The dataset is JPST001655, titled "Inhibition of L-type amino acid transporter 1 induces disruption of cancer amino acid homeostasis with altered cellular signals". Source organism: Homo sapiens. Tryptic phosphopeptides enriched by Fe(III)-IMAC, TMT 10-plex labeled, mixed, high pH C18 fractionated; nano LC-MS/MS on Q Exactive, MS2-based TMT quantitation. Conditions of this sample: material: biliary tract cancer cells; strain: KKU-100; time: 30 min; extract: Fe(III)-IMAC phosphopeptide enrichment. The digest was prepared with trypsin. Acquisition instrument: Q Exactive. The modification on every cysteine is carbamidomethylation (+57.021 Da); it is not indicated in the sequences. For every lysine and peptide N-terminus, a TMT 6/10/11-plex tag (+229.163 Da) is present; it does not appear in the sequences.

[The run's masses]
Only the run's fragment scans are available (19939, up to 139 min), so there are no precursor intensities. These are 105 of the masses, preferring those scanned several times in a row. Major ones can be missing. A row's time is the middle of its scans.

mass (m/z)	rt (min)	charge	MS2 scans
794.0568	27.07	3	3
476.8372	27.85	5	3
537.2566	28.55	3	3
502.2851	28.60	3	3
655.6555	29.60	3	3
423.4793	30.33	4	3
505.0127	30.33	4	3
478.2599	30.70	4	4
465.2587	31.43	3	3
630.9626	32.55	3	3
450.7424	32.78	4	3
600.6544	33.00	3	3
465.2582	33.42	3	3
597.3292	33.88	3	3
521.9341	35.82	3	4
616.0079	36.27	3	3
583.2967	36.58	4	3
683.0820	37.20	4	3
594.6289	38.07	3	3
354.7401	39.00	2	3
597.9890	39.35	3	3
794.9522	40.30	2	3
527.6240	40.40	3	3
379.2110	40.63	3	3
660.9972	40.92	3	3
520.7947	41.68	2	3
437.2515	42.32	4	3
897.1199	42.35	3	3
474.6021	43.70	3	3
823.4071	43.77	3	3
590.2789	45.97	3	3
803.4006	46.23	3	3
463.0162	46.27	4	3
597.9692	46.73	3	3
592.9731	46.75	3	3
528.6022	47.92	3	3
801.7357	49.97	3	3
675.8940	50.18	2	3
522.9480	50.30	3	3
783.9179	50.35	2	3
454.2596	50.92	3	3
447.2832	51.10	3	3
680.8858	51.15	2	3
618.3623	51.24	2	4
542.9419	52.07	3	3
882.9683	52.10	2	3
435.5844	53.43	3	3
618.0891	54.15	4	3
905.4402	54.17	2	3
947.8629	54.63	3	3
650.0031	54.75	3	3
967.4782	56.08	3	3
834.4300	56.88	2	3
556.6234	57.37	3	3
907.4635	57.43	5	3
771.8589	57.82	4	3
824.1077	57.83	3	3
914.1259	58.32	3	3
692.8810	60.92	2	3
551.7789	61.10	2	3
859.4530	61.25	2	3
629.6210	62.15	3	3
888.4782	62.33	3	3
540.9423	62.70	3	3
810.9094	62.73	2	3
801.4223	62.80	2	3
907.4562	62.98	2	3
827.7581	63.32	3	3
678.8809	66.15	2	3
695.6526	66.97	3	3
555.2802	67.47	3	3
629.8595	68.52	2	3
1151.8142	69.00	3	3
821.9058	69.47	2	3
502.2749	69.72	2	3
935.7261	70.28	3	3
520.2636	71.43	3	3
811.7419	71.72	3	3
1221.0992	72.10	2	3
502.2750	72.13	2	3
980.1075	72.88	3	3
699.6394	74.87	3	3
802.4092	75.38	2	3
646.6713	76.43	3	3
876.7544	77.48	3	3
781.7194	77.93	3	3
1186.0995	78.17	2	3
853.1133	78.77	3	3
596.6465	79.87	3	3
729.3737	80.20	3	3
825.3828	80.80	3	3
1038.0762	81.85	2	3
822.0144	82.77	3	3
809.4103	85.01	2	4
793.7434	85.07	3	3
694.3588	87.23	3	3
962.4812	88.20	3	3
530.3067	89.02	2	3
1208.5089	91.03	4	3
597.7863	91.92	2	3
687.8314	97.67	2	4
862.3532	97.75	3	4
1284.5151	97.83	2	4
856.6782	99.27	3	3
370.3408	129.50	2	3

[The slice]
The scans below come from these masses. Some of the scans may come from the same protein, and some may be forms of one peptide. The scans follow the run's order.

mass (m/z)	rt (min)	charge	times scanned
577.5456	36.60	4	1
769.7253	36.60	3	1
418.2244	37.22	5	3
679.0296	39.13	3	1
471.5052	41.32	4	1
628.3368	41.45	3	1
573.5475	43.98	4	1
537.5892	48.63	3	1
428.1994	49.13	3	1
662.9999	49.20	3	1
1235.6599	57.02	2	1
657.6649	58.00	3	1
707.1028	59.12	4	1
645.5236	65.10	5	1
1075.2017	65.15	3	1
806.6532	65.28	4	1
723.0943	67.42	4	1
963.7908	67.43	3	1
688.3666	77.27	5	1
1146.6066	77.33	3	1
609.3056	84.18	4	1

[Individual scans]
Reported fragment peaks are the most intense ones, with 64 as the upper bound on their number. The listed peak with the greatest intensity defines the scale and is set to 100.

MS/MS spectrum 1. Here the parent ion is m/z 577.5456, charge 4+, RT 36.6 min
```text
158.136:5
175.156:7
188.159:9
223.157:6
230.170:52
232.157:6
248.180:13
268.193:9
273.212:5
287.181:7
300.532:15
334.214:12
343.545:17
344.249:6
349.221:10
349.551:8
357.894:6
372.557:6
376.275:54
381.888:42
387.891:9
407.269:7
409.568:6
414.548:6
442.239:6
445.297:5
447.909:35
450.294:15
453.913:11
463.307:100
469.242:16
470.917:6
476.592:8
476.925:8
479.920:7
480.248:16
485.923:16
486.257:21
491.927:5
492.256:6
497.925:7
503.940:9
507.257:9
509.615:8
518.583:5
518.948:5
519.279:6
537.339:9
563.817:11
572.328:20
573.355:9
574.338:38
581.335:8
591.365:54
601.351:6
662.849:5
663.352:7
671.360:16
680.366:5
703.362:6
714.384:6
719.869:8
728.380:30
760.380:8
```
Peaks accounted for: 230.170 = intact tag; 232.157 = y2++; 287.181 = y3-H2O++; 376.275 = y1; 407.269 = b3-NH3++; 414.548 = b6+++; 445.297 = y2-H2O; 450.294 = b4-H3PO4++; 463.307 = y2; 572.328 = b6-H3PO4++; 573.355 = y3-H2O; 574.338 = y3-NH3; 591.365 = y3; 703.362 = b8-H3PO4++; 760.380 = b9-H3PO4++
Peptide: RSKS(ph)EDM(ox)DNVQSK - more likely than not, 70%; RS(ph)KSEDM(ox)DNVQSK - less likely, 25%
Localization is not certain.
From: Activating transcription factor 7-interacting protein 1 (ATF7IP, Q6VMQ6)

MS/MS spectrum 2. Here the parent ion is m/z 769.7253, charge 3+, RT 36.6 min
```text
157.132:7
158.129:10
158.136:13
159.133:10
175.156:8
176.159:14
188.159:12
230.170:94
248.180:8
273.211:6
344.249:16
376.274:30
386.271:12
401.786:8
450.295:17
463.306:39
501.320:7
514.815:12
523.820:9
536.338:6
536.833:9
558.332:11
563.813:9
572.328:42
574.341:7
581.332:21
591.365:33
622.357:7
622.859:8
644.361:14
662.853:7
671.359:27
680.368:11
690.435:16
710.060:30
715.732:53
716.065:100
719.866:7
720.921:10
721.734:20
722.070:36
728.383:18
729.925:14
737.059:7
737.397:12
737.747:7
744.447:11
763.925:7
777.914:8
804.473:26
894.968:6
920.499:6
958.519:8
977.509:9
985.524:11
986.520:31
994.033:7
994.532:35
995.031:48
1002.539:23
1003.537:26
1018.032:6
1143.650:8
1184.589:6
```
Peaks accounted for: 230.170 = intact tag; 376.274 = y1; 386.271 = b1; 450.295 = b4-H3PO4++; 463.306 = y2; 514.815 = b5-H3PO4++; 572.328 = b6-H3PO4++; 574.341 = y3-NH3; 591.365 = y3; 690.435 = y4; 737.059 = parent-H3PO4+++; 737.397 = parent-H3PO4+++ isotope; 804.473 = y5; 1002.539 = y7-CH4SO; 1003.537 = y7-CH4SO isotope; 1143.650 = b6-H3PO4
Peptide: RSKS(ph)EDM(ox)DNVQSK - more likely than not, 65%; RS(ph)KSEDM(ox)DNVQSK - less likely, 35%
Localization is not certain.
From: Activating transcription factor 7-interacting protein 1 (ATF7IP, Q6VMQ6)

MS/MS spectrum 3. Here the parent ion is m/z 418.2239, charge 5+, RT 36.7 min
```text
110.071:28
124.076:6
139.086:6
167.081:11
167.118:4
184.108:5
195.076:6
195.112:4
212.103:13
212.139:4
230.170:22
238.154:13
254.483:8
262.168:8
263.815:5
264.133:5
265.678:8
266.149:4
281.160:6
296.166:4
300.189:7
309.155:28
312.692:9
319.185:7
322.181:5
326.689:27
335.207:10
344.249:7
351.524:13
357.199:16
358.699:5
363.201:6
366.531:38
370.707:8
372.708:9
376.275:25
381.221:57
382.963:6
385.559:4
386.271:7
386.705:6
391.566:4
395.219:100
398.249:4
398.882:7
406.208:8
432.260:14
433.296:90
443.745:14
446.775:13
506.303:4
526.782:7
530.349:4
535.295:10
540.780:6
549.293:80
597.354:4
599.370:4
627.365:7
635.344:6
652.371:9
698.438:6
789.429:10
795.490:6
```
Peaks accounted for: 110.071 = imm. H; 167.118 = internal PP-CO; 184.108 = internal PN-CO; 195.112 = internal PP; 212.103 = internal PN; 230.170 = intact tag; 262.168 = b2++; 263.815 = b4+++; 265.678 = y3++; 296.166 = b5+++; 300.189 = y4-H3PO4++; 309.155 = internal PPN; 326.689 = b3++; 366.531 = b7+++; 376.275 = y1; 386.271 = b1; 386.705 = b4-NH3++; 395.219 = b4++; 398.249 = y6-H3PO4++; 398.882 = b8+++; 406.208 = internal PPNP; 433.296 = y2; 443.745 = b5++; 446.775 = y7-H3PO4++; 506.303 = b2-NH3; 530.349 = y3; 540.780 = b7-NH3++; 549.293 = b7++; 599.370 = y4-H3PO4; 635.344 = b3-NH3; 652.371 = b3; 698.438 = y5-H3PO4; 789.429 = b4; 795.490 = y6-H3PO4
Peptide: RHEHPPNPPVS(ph)PGK - almost certain, 99%
From: Activating transcription factor 7-interacting protein 1 (ATF7IP, Q6VMQ6)

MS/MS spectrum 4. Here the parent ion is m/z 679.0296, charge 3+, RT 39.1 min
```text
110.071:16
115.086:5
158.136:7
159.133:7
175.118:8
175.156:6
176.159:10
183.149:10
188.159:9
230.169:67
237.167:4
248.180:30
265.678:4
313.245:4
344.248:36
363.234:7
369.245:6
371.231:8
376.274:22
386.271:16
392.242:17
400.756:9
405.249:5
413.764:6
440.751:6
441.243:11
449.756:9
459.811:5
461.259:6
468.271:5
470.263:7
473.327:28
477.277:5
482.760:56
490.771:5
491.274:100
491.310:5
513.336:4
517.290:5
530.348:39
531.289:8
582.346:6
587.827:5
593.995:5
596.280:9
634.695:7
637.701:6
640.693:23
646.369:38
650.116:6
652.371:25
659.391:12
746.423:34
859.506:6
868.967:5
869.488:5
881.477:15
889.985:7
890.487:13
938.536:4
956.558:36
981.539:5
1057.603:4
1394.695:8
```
Peaks accounted for: 230.169 = intact tag; 237.167 = y2++; 265.678 = y3++; 376.274 = y1; 386.271 = b1; 392.242 = b5++; 440.751 = b6-H2O++; 441.243 = b6-NH3++; 449.756 = b6++; 473.327 = y2; 491.274 = b7-H3PO4++; 530.348 = y3; 646.369 = parent-H3PO4+++; 659.391 = y4; 746.423 = y5; 859.506 = y6; 881.477 = b6-NH3; 956.558 = y7; 981.539 = b7-H3PO4
Peptide: RPSGRDT(ph)PISEGPK - almost certain, 99%
From: Kinesin-like protein KIF14 (KIF14, Q15058)

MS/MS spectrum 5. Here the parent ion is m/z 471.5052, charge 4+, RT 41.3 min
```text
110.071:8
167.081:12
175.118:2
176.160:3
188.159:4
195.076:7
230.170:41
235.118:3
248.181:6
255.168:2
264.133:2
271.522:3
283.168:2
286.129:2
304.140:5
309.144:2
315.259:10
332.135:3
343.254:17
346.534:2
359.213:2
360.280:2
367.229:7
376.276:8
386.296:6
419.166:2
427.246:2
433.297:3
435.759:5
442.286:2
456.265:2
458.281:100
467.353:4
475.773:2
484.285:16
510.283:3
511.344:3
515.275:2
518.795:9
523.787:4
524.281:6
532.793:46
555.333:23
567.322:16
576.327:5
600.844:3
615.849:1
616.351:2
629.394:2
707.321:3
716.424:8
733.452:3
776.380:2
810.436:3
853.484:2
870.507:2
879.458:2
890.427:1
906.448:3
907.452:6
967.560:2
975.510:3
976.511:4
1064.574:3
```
Peaks accounted for: 110.071 = imm. H; 230.170 = intact tag; 235.118 = internal PH; 315.259 = a1; 343.254 = b1; 367.229 = y4++; 376.276 = y1; 427.246 = y5-NH3++; 435.759 = y5++; 458.281 = b2; 475.773 = y6-NH3++; 484.285 = y6++; 518.795 = y7-H3PO4++; 555.333 = b3; 567.322 = y8-H3PO4++; 615.849 = y9-H3PO4++; 616.351 = y9-H3PO4++ isotope; 629.394 = y3-NH3; 716.424 = y4-NH3; 733.452 = y4; 853.484 = y5-NH3; 870.507 = y5; 967.560 = y6
Peptide: LDPPPS(ph)PHSNRK - almost certain, 99%
From: Arf-GAP with GTPase, ANK repeat and PH domain-containing protein 3 (AGAP3, Q96P47)

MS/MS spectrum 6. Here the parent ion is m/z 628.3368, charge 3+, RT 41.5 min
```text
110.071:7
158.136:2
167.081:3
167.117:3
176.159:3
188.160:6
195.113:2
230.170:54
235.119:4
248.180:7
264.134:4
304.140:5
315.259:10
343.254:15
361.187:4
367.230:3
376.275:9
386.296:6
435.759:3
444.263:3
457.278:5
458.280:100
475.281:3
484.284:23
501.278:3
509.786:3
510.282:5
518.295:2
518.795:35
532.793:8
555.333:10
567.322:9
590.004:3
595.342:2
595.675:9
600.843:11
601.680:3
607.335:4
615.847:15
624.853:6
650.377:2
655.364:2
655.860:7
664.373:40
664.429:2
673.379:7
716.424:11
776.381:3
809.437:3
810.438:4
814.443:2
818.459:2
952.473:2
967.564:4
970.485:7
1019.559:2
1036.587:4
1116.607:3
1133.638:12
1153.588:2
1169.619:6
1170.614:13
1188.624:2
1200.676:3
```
The same neutral mass as scan 5, at another charge and at about the same time. Recurring here: scan 5's b1, b2, b3, y1, y4++, y5++, y6 and y6++.
Peaks accounted for: 110.071 = imm. H; 167.117 = internal PP-CO; 195.113 = internal PP; 230.170 = intact tag; 235.119 = internal PH; 315.259 = a1; 343.254 = b1; 367.230 = y4++; 376.275 = y1; 435.759 = y5++; 458.280 = b2; 475.281 = y6-H2O++; 484.284 = y6++; 518.795 = y7-H3PO4++; 555.333 = b3; 567.322 = y8-H3PO4++; 595.675 = parent-H3PO4+++; 615.847 = y9-H3PO4++; 664.373 = y10-H3PO4++; 716.424 = y4-NH3; 818.459 = b6-H3PO4; 967.564 = y6; 1036.587 = y7-H3PO4; 1133.638 = y8-H3PO4
Peptide: LDPPPS(ph)PHSNRK - almost certain, 99%
From: Arf-GAP with GTPase, ANK repeat and PH domain-containing protein 3 (AGAP3, Q96P47)

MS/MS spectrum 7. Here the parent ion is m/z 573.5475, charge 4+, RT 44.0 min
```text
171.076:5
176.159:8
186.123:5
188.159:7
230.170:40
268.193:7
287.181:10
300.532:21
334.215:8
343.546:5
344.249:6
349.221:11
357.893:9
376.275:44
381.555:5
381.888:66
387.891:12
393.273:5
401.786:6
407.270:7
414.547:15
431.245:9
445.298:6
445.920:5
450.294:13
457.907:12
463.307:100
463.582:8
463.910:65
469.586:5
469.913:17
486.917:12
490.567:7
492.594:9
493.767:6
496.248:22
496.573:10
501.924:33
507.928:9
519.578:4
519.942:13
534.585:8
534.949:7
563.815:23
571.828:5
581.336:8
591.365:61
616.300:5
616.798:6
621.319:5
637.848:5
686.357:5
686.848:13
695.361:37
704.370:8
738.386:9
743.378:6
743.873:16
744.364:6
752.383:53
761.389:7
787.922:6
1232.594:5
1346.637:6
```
Peaks accounted for: 230.170 = intact tag; 287.181 = y3-H2O++; 376.275 = y1; 407.270 = b3-NH3++; 414.547 = b6+++; 445.298 = y2-H2O; 450.294 = b4-H3PO4++; 463.307 = y2; 496.573 = b8+++; 534.585 = b9+++; 563.815 = b5++; 591.365 = y3; 621.319 = b6++; 637.848 = b7-H3PO4++; 686.848 = b7++; 695.361 = b8-H3PO4++; 744.364 = b8++; 752.383 = b9-H3PO4++
Peptide: RSKS(ph)EDMDNVQSK - more likely than not, 65%; RS(ph)KSEDMDNVQSK - less likely, 30%
Localization is not certain.
From: Activating transcription factor 7-interacting protein 1 (ATF7IP, Q6VMQ6)

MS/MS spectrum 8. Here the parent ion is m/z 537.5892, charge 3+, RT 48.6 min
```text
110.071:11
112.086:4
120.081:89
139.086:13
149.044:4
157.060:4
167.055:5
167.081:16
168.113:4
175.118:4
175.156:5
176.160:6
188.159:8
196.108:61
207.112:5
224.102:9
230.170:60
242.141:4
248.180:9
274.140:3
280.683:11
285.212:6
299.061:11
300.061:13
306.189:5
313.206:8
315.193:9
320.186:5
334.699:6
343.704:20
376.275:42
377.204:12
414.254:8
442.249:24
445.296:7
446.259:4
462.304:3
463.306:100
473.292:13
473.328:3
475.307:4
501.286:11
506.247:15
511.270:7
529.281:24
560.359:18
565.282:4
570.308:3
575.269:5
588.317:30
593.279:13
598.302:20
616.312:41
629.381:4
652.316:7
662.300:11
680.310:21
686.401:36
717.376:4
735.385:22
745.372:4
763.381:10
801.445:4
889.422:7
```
Peaks accounted for: 120.081 = imm. F; 230.170 = intact tag; 280.683 = y3++; 315.193 = y4-H3PO4++; 343.704 = y5-H3PO4++; 376.275 = y1; 377.204 = b1; 442.249 = b2-CH4SO; 445.296 = y2-H2O; 463.306 = y2; 506.247 = b2; 529.281 = b3-CH4SO; 560.359 = y3; 565.282 = a3; 575.269 = b3-H2O; 593.279 = b3; 616.312 = b4-CH4SO; 629.381 = y4-H3PO4; 652.316 = a4; 662.300 = b4-H2O; 680.310 = b4; 686.401 = y5-H3PO4; 763.381 = b5-CH4SO
Peptide: M(ox)ESSFGS(ph)PSK - almost certain, 99%
From: Activating transcription factor 7-interacting protein 1 (ATF7IP, Q6VMQ6)

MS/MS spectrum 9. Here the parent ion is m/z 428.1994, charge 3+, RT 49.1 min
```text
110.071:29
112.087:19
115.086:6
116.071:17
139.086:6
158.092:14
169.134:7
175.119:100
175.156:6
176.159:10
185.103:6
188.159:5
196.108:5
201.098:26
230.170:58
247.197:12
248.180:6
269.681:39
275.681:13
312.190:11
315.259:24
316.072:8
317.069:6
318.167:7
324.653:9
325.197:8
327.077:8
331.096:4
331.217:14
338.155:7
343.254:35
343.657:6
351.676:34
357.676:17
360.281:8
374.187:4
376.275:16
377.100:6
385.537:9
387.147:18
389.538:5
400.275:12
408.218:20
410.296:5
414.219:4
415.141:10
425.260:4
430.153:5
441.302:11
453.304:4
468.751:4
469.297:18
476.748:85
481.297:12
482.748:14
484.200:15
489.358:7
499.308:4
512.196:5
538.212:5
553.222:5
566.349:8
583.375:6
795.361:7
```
Peaks accounted for: 112.087 = imm. R-NH3; 158.092 = y1-NH3; 175.119 = y1; 230.170 = intact tag; 315.259 = a1; 343.254 = b1; 400.275 = b2; 469.297 = b3-H3PO4
Peptide: IGS(ph)FLS(ph)NR - highly likely, 95%
From: Centrosomal protein 43 (CEP43, O95684)

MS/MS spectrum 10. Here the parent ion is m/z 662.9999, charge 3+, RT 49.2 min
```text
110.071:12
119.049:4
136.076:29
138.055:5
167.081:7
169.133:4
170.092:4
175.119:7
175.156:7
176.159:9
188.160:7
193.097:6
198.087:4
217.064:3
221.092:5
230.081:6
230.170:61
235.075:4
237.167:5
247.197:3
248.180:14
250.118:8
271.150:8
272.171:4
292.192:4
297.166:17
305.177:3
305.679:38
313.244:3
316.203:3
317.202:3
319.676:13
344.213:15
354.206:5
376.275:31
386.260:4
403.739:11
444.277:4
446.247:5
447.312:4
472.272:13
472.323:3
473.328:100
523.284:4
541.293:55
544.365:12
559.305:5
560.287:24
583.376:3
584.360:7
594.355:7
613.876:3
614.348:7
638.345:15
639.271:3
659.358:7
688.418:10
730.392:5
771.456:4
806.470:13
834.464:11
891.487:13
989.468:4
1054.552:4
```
Peaks accounted for: 136.076 = imm. Y; 193.097 = internal GY-CO; 217.064 = internal M(ox)S-H2O; 221.092 = internal GY; 230.170 = intact tag; 235.075 = internal M(ox)S; 237.167 = y2++; 344.213 = b1; 376.275 = y1; 444.277 = a2; 472.272 = b2; 473.328 = y2; 541.293 = b3-H3PO4; 583.376 = y3-H2O; 584.360 = y3-NH3; 638.345 = b4-H3PO4; 639.271 = b3; 688.418 = y4; 771.456 = y5-CH4SO; 834.464 = b6-H3PO4; 891.487 = b7-H3PO4; 989.468 = b7; 1054.552 = b8-H3PO4
Peptide: NQS(ph)PPVGYM(ox)SQPK - almost certain, 99%
From: Isoform 3 of Serine-rich coiled-coil domain-containing protein 2 (CCSER2, Q9H7U1-3)

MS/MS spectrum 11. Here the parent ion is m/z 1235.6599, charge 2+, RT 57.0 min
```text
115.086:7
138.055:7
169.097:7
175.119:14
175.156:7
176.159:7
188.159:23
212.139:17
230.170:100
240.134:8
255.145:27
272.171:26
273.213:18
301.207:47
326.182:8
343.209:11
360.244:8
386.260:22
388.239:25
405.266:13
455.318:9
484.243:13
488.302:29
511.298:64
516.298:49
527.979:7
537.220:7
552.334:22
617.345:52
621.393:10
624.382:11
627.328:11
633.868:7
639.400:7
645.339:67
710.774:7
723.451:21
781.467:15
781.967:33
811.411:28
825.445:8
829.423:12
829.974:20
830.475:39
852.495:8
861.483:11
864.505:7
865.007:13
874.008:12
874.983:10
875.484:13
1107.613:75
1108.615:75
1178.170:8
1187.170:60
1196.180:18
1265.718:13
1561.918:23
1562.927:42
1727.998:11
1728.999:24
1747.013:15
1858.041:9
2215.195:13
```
Peaks accounted for: 169.097 = internal PA; 175.119 = y1; 230.170 = intact tag; 240.134 = internal PAA; 255.145 = y2-NH3; 272.171 = y2; 273.213 = a1; 301.207 = b1; 326.182 = y3-NH3; 343.209 = y3; 360.244 = a2; 388.239 = b2; 455.318 = internal PK; 484.243 = internal PGTEV; 488.302 = a3; 511.298 = y5; 516.298 = b3; 617.345 = a4; 624.382 = y6; 627.328 = b4-H2O; 645.339 = b4; 723.451 = y7; 781.467 = y13++; 811.411 = b6-H3PO4; 825.445 = b12-H3PO4++; 852.495 = y8; 864.505 = y15-H3PO4++; 865.007 = y15-H3PO4++ isotope; 874.983 = b13-H3PO4++; 875.484 = b13-H3PO4++ isotope; 1107.613 = y11; 1108.615 = y11 isotope; 1265.718 = b8-H3PO4; 1561.918 = y13; 1562.927 = y13 isotope; 1727.998 = y15-H3PO4
Peptide: ASQEPS(ph)PKPGTEVIPAAPR - almost certain, 99%
From: FLYWCH family member 2 (FLYWCH2, Q96CP2)

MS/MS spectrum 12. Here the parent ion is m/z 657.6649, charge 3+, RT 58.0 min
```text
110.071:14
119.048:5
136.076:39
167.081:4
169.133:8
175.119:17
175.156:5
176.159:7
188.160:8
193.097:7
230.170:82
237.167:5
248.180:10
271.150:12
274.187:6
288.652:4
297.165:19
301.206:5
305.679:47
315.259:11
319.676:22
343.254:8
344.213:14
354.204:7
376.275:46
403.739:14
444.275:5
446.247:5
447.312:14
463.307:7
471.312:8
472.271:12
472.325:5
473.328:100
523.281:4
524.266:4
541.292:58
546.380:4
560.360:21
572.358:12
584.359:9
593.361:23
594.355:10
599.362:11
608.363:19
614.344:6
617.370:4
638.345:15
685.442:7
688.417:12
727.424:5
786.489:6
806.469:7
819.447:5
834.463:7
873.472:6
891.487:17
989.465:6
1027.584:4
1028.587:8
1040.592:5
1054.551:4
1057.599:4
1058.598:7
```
Relative to scan 10, this peptide measures about 16.01 Da lighter. Recurring here: scan 10's b1, b2, b7, y1, y2, y2++ and y4.
Peaks accounted for: 136.076 = imm. Y; 230.170 = intact tag; 237.167 = y2++; 344.213 = b1; 376.275 = y1; 444.275 = a2; 472.271 = b2; 473.328 = y2; 541.292 = b3-H3PO4; 584.359 = y3-NH3; 638.345 = b4-H3PO4; 688.417 = y4; 834.463 = b6-H3PO4; 891.487 = b7-H3PO4; 989.465 = b7; 1054.551 = b8-H3PO4
Peptide: NQS(ph)PPVGYMSQPK - almost certain, 99%
From: Isoform 3 of Serine-rich coiled-coil domain-containing protein 2 (CCSER2, Q9H7U1-3)

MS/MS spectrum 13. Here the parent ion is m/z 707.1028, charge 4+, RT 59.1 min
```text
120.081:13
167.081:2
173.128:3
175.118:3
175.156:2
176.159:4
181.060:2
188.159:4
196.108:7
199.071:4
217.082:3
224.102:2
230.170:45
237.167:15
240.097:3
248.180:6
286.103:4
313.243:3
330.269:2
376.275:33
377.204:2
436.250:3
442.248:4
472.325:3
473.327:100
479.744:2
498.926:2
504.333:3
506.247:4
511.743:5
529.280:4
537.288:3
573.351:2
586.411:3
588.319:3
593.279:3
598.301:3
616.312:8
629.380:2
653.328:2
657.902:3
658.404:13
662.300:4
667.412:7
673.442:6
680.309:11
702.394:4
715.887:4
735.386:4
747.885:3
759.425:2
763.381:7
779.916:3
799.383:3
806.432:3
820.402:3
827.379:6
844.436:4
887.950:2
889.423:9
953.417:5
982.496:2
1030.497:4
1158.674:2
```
Against scan 8, this peptide measures about 1214.64 Da heavier. The peaks in common include that scan's b1, b2, b3, b4 and y1.
Peaks accounted for: 120.081 = imm. F; 199.071 = internal ES-H2O; 217.082 = internal ES; 230.170 = intact tag; 237.167 = y2++; 376.275 = y1; 377.204 = b1; 442.248 = b2-CH4SO; 473.327 = y2; 506.247 = b2; 529.280 = b3-CH4SO; 573.351 = internal SKQ; 586.411 = y3; 593.279 = b3; 616.312 = b4-CH4SO; 662.300 = b4-H2O; 673.442 = y4; 680.309 = b4; 702.394 = internal SKQE; 747.885 = b10-H3PO4++; 763.381 = b5-CH4SO; 799.383 = a5; 820.402 = b6-CH4SO; 827.379 = b5; 953.417 = b7-H3PO4
Peptide: M(ox)ESSFGS(ph)PSKQESSESLPK - highly likely, 85%; M(ox)ESSFGSPS(ph)KQESSESLPK - less likely, 5%
Localization is not certain.
From: Activating transcription factor 7-interacting protein 1 (ATF7IP, Q6VMQ6)

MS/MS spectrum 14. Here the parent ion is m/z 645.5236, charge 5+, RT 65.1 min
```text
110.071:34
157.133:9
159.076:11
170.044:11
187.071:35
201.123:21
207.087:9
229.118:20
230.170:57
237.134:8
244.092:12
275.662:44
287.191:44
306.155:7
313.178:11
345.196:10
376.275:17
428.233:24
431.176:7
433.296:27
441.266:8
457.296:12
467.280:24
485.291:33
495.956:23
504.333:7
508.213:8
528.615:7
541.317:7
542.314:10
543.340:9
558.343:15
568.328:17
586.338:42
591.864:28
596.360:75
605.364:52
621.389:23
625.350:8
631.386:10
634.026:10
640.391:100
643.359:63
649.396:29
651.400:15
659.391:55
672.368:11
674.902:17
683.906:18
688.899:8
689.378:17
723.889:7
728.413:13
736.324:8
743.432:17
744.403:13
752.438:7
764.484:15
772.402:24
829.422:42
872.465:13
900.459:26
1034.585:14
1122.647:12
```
Peaks accounted for: 110.071 = imm. H; 159.076 = internal TG; 187.071 = internal GE; 201.123 = internal LD-CO; 229.118 = internal LD; 230.170 = intact tag; 237.134 = internal VH; 244.092 = internal GEG; 287.191 = b1; 376.275 = y1; 433.296 = y2; 457.296 = a3; 467.280 = b3-H2O; 485.291 = b3; 543.340 = y6-H3PO4++; 558.343 = a4; 568.328 = b4-H2O; 586.338 = b4; 591.864 = y7-H3PO4++; 625.350 = b5-H2O; 640.391 = y8-H3PO4++; 643.359 = b5; 659.391 = y4; 683.906 = y9-H3PO4++; 689.378 = y8++; 723.889 = y9-H2O++; 728.413 = y5-H3PO4; 744.403 = a6; 752.438 = y10-H3PO4++; 772.402 = b6; 829.422 = b7; 872.465 = a8; 900.459 = b8
Peptide: GPTTGEGALDLS(ph)DVHSPPKS(ph)PEGK - about even, 55%; GPTTGEGALDLSDVHS(ph)PPKS(ph)PEGK - about even, 45%
Localization is not certain.
From: Centrosomal protein 43 (CEP43, O95684)

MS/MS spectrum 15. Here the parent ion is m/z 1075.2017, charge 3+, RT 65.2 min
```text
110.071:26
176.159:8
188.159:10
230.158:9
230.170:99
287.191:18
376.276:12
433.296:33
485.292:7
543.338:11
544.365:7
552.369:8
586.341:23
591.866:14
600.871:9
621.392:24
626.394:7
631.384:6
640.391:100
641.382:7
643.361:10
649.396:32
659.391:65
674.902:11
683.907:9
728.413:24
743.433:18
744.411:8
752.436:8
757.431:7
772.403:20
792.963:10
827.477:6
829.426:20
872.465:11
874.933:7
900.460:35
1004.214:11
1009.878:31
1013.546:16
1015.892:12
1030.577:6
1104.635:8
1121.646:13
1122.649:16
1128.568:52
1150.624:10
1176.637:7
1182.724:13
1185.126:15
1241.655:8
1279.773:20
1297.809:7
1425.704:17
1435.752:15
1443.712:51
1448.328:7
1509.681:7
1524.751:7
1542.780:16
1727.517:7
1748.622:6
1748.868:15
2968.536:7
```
Peaks accounted for: 110.071 = imm. H; 230.170 = intact tag; 287.191 = b1; 376.276 = y1; 433.296 = y2; 485.292 = b3; 543.338 = y6-H3PO4++; 552.369 = internal PPK; 586.341 = b4; 591.866 = y7-H3PO4++; 640.391 = y8-H3PO4++; 641.382 = y4-H2O; 643.361 = b5; 659.391 = y4; 728.413 = y5-H3PO4; 744.411 = a6; 772.403 = b6; 829.426 = b7; 872.465 = a8; 874.933 = b16-H3PO4++; 900.460 = b8; 1013.546 = b9; 1128.568 = b10; 1150.624 = b19-H3PO4++; 1182.724 = y7-H3PO4; 1241.655 = b11; 1279.773 = y8-H3PO4; 1425.704 = b13-H2O; 1443.712 = b13; 1542.780 = b14; 1748.868 = b16-H3PO4
Peptide: GPTTGEGALDLSDVHS(ph)PPKS(ph)PEGK - more likely than not, 80%; GPTTGEGALDLS(ph)DVHSPPKS(ph)PEGK - less likely, 20%
Localization is not certain.
From: Centrosomal protein 43 (CEP43, O95684)

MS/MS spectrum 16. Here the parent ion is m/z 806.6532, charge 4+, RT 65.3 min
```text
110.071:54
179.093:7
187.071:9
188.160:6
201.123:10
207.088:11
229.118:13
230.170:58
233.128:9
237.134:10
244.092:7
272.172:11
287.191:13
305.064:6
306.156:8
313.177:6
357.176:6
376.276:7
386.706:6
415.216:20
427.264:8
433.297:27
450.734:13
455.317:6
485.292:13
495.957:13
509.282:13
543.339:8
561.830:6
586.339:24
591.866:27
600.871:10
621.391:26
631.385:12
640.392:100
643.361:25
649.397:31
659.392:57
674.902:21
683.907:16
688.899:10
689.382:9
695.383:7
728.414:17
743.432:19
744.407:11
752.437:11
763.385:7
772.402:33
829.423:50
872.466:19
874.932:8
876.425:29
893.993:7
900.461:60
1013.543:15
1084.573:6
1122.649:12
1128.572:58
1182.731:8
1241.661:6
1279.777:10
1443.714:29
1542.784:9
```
Peaks accounted for: 110.071 = imm. H; 187.071 = internal GE; 201.123 = internal LS; 229.118 = internal LD; 230.170 = intact tag; 237.134 = internal VH; 244.092 = internal GEG; 287.191 = b1; 305.064 = internal HS(ph); 357.176 = internal PTTG; 376.276 = y1; 415.216 = internal LSDV; 433.297 = y2; 455.317 = internal PK; 485.292 = b3; 543.339 = y6-H3PO4++; 586.339 = b4; 591.866 = y7-H3PO4++; 640.392 = y8-H3PO4++; 643.361 = b5; 659.392 = y4; 689.382 = y8++; 728.414 = y5-H3PO4; 744.407 = a6; 772.402 = b6; 829.423 = b7; 872.466 = a8; 874.932 = b16-H3PO4++; 900.461 = b8; 1013.543 = b9; 1128.572 = b10; 1182.731 = y7-H3PO4; 1241.661 = b11; 1279.777 = y8-H3PO4; 1443.714 = b13; 1542.784 = b14
Peptide: GPTTGEGALDLSDVHS(ph)PPKS(ph)PEGK - about even, 60%; GPTTGEGALDLS(ph)DVHSPPKS(ph)PEGK - about even, 40%
Localization is not certain.
From: Centrosomal protein 43 (CEP43, O95684)

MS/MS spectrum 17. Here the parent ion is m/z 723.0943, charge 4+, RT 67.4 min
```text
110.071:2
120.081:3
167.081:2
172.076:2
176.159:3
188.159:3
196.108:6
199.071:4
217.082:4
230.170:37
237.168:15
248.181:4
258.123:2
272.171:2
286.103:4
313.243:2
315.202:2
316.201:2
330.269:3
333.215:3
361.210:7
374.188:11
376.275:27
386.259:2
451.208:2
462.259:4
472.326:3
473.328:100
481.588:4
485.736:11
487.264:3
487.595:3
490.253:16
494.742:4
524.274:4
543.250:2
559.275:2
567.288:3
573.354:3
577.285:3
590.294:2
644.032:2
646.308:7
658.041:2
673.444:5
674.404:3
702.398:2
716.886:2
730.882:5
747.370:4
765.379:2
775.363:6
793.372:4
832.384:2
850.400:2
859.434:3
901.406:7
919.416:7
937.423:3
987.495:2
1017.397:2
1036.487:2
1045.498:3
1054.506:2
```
Peaks accounted for: 120.081 = imm. F; 199.071 = internal ES-H2O; 217.082 = internal ES; 230.170 = intact tag; 237.168 = y2++; 333.215 = a1; 361.210 = b1; 376.275 = y1; 462.259 = a2; 473.328 = y2; 490.253 = b2; 559.275 = b3-H2O; 573.354 = internal SKQ; 577.285 = b3; 646.308 = b4-H3PO4; 673.444 = y4; 702.398 = internal SKQE; 793.372 = b5-H3PO4; 850.400 = b6-H3PO4; 1017.397 = b7-H3PO4
Peptide: MESS(ph)FGS(ph)PSKQESSESLPK - less likely, 35%; MESS(ph)FGSPSKQES(ph)SESLPK - less likely, 20%; MESS(ph)FGSPS(ph)KQESSESLPK - less likely, 15%; MESS(ph)FGSPSKQESS(ph)ESLPK - less likely, 15%
Localization is not certain.
From: Activating transcription factor 7-interacting protein 1 (ATF7IP, Q6VMQ6)

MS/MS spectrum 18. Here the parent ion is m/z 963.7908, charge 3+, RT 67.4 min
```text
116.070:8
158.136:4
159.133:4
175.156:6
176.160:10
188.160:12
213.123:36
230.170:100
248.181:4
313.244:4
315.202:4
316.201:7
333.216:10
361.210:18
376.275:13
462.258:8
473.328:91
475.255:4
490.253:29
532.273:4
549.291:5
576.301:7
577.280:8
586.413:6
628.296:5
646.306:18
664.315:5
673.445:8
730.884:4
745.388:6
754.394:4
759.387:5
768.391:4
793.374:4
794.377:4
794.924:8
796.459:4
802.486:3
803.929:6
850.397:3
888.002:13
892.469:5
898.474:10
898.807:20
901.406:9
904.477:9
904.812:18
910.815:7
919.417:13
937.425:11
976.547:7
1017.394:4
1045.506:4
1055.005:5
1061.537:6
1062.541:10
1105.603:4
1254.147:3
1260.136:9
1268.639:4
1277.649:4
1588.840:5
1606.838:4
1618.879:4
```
Compared with scan 13, this peptide measures about 63.97 Da heavier. Recurring here: scan 13's y1, y2, y3 and y4.
Peaks accounted for: 230.170 = intact tag; 333.216 = a1; 361.210 = b1; 376.275 = y1; 462.258 = a2; 473.328 = y2; 490.253 = b2; 549.291 = a3; 577.280 = b3; 586.413 = y3; 646.306 = b4-H3PO4; 673.445 = y4; 793.374 = b5-H3PO4; 802.486 = y5; 850.397 = b6-H3PO4; 888.002 = y12++; 976.547 = y7; 1017.394 = b7-H3PO4; 1105.603 = y8
Peptide: MESS(ph)FGS(ph)PSKQESSESLPK - more likely than not, 70%; MESSFGS(ph)PS(ph)KQESSESLPK - less likely, 15%; MESS(ph)FGSPS(ph)KQESSESLPK - less likely, 5%
Localization is not certain.
From: Activating transcription factor 7-interacting protein 1 (ATF7IP, Q6VMQ6)

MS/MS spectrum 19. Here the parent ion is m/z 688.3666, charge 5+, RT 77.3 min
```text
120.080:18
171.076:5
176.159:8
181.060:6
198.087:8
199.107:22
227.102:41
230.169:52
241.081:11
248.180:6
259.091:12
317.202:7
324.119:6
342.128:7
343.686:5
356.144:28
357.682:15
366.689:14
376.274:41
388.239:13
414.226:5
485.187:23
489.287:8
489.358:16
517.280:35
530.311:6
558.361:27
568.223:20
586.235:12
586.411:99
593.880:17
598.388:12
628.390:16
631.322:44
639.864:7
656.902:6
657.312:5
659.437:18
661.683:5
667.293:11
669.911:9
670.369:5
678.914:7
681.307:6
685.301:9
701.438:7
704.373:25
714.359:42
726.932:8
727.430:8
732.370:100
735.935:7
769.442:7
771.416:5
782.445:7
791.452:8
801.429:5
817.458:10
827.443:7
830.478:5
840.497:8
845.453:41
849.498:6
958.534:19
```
Peaks accounted for: 199.107 = internal PE-CO; 227.102 = internal PE; 230.169 = intact tag; 241.081 = internal EE-H2O; 259.091 = internal EE; 317.202 = b1; 356.144 = internal PEE; 376.274 = y1; 388.239 = b2; 485.187 = internal PEEE; 489.287 = a3; 489.358 = y2; 517.280 = b3; 530.311 = internal GKD; 558.361 = y6++; 586.235 = internal PEEET; 586.411 = y3; 593.880 = y7++; 628.390 = y8-H3PO4++; 631.322 = b4; 678.914 = y9-H3PO4++; 685.301 = internal PEEETV; 701.438 = y4; 704.373 = a5; 714.359 = b5-H2O; 732.370 = b5; 735.935 = y10-H3PO4++; 817.458 = a6; 845.453 = b6; 849.498 = y12-H3PO4++; 958.534 = b7
Peptide: SAENTILPEEETVVQNTS(ph)AGKDPLK - highly likely, 90%; SAENTILPEEETVVQNT(ph)SAGKDPLK - less likely, 10%
Localization is not certain.
From: Kinesin-like protein KIF14 (KIF14, Q15058)

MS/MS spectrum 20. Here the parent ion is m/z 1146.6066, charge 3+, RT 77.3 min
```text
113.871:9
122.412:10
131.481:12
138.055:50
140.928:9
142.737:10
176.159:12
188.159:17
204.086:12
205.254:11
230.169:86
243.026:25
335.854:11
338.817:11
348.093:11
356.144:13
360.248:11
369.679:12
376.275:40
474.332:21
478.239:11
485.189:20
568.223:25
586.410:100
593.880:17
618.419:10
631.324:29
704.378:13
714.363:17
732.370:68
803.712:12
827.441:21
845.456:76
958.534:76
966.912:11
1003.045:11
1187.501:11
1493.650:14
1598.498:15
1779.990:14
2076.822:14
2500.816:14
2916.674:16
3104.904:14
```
Peaks accounted for: 230.169 = intact tag; 356.144 = internal PEE; 360.248 = a2; 376.275 = y1; 485.189 = internal PEEE; 586.410 = y3; 593.880 = y7++; 631.324 = b4; 704.378 = a5; 714.363 = b5-H2O; 732.370 = b5; 827.441 = b6-H2O; 845.456 = b6; 958.534 = b7
Peptide: SAENTILPEEETVVQNTS(ph)AGKDPLK - about even, 40%; SAENTILPEEETVVQNT(ph)SAGKDPLK - less likely, 25%; SAENTILPEEET(ph)VVQNTSAGKDPLK - less likely, 25%
Localization is not certain.
From: Kinesin-like protein KIF14 (KIF14, Q15058)

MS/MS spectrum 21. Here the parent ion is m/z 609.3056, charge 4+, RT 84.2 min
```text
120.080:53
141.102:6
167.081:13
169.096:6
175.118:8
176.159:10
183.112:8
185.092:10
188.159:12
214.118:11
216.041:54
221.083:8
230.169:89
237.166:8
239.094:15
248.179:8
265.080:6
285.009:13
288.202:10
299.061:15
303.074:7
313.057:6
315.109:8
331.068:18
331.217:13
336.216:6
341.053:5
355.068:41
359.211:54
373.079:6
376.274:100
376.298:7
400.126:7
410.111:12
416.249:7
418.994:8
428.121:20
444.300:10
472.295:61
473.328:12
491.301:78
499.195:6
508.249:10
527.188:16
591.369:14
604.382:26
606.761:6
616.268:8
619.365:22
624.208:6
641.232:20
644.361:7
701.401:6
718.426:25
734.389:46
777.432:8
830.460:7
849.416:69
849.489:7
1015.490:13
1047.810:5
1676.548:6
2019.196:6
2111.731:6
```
Peaks accounted for: 120.080 = imm. F; 214.118 = internal VN; 230.169 = intact tag; 303.074 = internal S(ph)Y-CO; 313.057 = internal S(ph)Y-H2O; 331.068 = internal S(ph)Y; 331.217 = a1; 359.211 = b1; 376.274 = y1; 410.111 = internal PS(ph)Y-H2O; 428.121 = internal PS(ph)Y; 444.300 = a2; 472.295 = b2; 491.301 = y2; 527.188 = internal PS(ph)YV; 591.369 = a3; 604.382 = y3; 619.365 = b3; 641.232 = internal PS(ph)YVN; 701.401 = y4-NH3; 718.426 = y4; 734.389 = b4; 849.416 = b5; 1015.490 = b7-H3PO4
Peptide: ELFDDPS(ph)YVNVQNLDK - highly likely, 90%; ELFDDPSY(ph)VNVQNLDK - less likely, 10%
Localization is not certain.
From: SHC-transforming protein 1 (SHC1, P29353)

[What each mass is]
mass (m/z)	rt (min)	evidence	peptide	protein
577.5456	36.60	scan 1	RSKS(ph)EDM(ox)DNVQSK (site uncertain)	ATF7IP
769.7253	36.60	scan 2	RSKS(ph)EDM(ox)DNVQSK (site uncertain)	ATF7IP
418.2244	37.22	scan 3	RHEHPPNPPVS(ph)PGK	ATF7IP
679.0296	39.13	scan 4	RPSGRDT(ph)PISEGPK	KIF14
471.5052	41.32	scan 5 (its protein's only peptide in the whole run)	LDPPPS(ph)PHSNRK	AGAP3 (rests on one peptide)
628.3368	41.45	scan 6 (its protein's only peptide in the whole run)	LDPPPS(ph)PHSNRK	AGAP3 (rests on one peptide)
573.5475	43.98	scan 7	RSKS(ph)EDMDNVQSK (site uncertain)	ATF7IP
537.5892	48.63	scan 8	M(ox)ESSFGS(ph)PSK	ATF7IP
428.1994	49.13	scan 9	IGS(ph)FLS(ph)NR	CEP43
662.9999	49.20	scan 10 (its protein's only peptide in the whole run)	NQS(ph)PPVGYM(ox)SQPK	CCSER2 (rests on one peptide)
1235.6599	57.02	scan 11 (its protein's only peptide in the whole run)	ASQEPS(ph)PKPGTEVIPAAPR	FLYWCH2 (rests on one peptide)
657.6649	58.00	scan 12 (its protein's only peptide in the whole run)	NQS(ph)PPVGYMSQPK	CCSER2 (rests on one peptide)
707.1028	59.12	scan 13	M(ox)ESSFGS(ph)PSKQESSESLPK (site uncertain)	ATF7IP
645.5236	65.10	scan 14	GPTTGEGALDLS(ph)DVHSPPKS(ph)PEGK (site uncertain)	CEP43
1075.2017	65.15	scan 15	GPTTGEGALDLSDVHS(ph)PPKS(ph)PEGK (site uncertain)	CEP43
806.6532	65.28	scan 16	GPTTGEGALDLSDVHS(ph)PPKS(ph)PEGK (site uncertain)	CEP43
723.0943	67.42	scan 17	MESS(ph)FGS(ph)PSKQESSESLPK (site uncertain)	ATF7IP
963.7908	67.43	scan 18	MESS(ph)FGS(ph)PSKQESSESLPK (site uncertain)	ATF7IP
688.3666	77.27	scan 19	SAENTILPEEETVVQNTS(ph)AGKDPLK (site uncertain)	KIF14
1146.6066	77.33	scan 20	SAENTILPEEETVVQNTS(ph)AGKDPLK (site uncertain)	KIF14
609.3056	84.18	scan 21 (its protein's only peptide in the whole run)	ELFDDPS(ph)YVNVQNLDK (site uncertain)	SHC1 (rests on one peptide)

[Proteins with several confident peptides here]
- Scans 1, 2, 3, 7, 8, 13, 17 and 18: 4 peptides of Activating transcription factor 7-interacting protein 1 (ATF7IP, Q6VMQ6). These scans cover residues 471-489, 556-568 and 663-676 of its 1270 residues.
- Scans 4, 19 and 20: 2 peptides of Kinesin-like protein KIF14 (KIF14, Q15058). These scans cover residues 329-353 and 909-922 of its 1648 residues.
- Scans 9, 14, 15 and 16: 2 peptides of Centrosomal protein 43 (CEP43, O95684). These scans cover residues 141-164 and 226-233 of its 399 residues.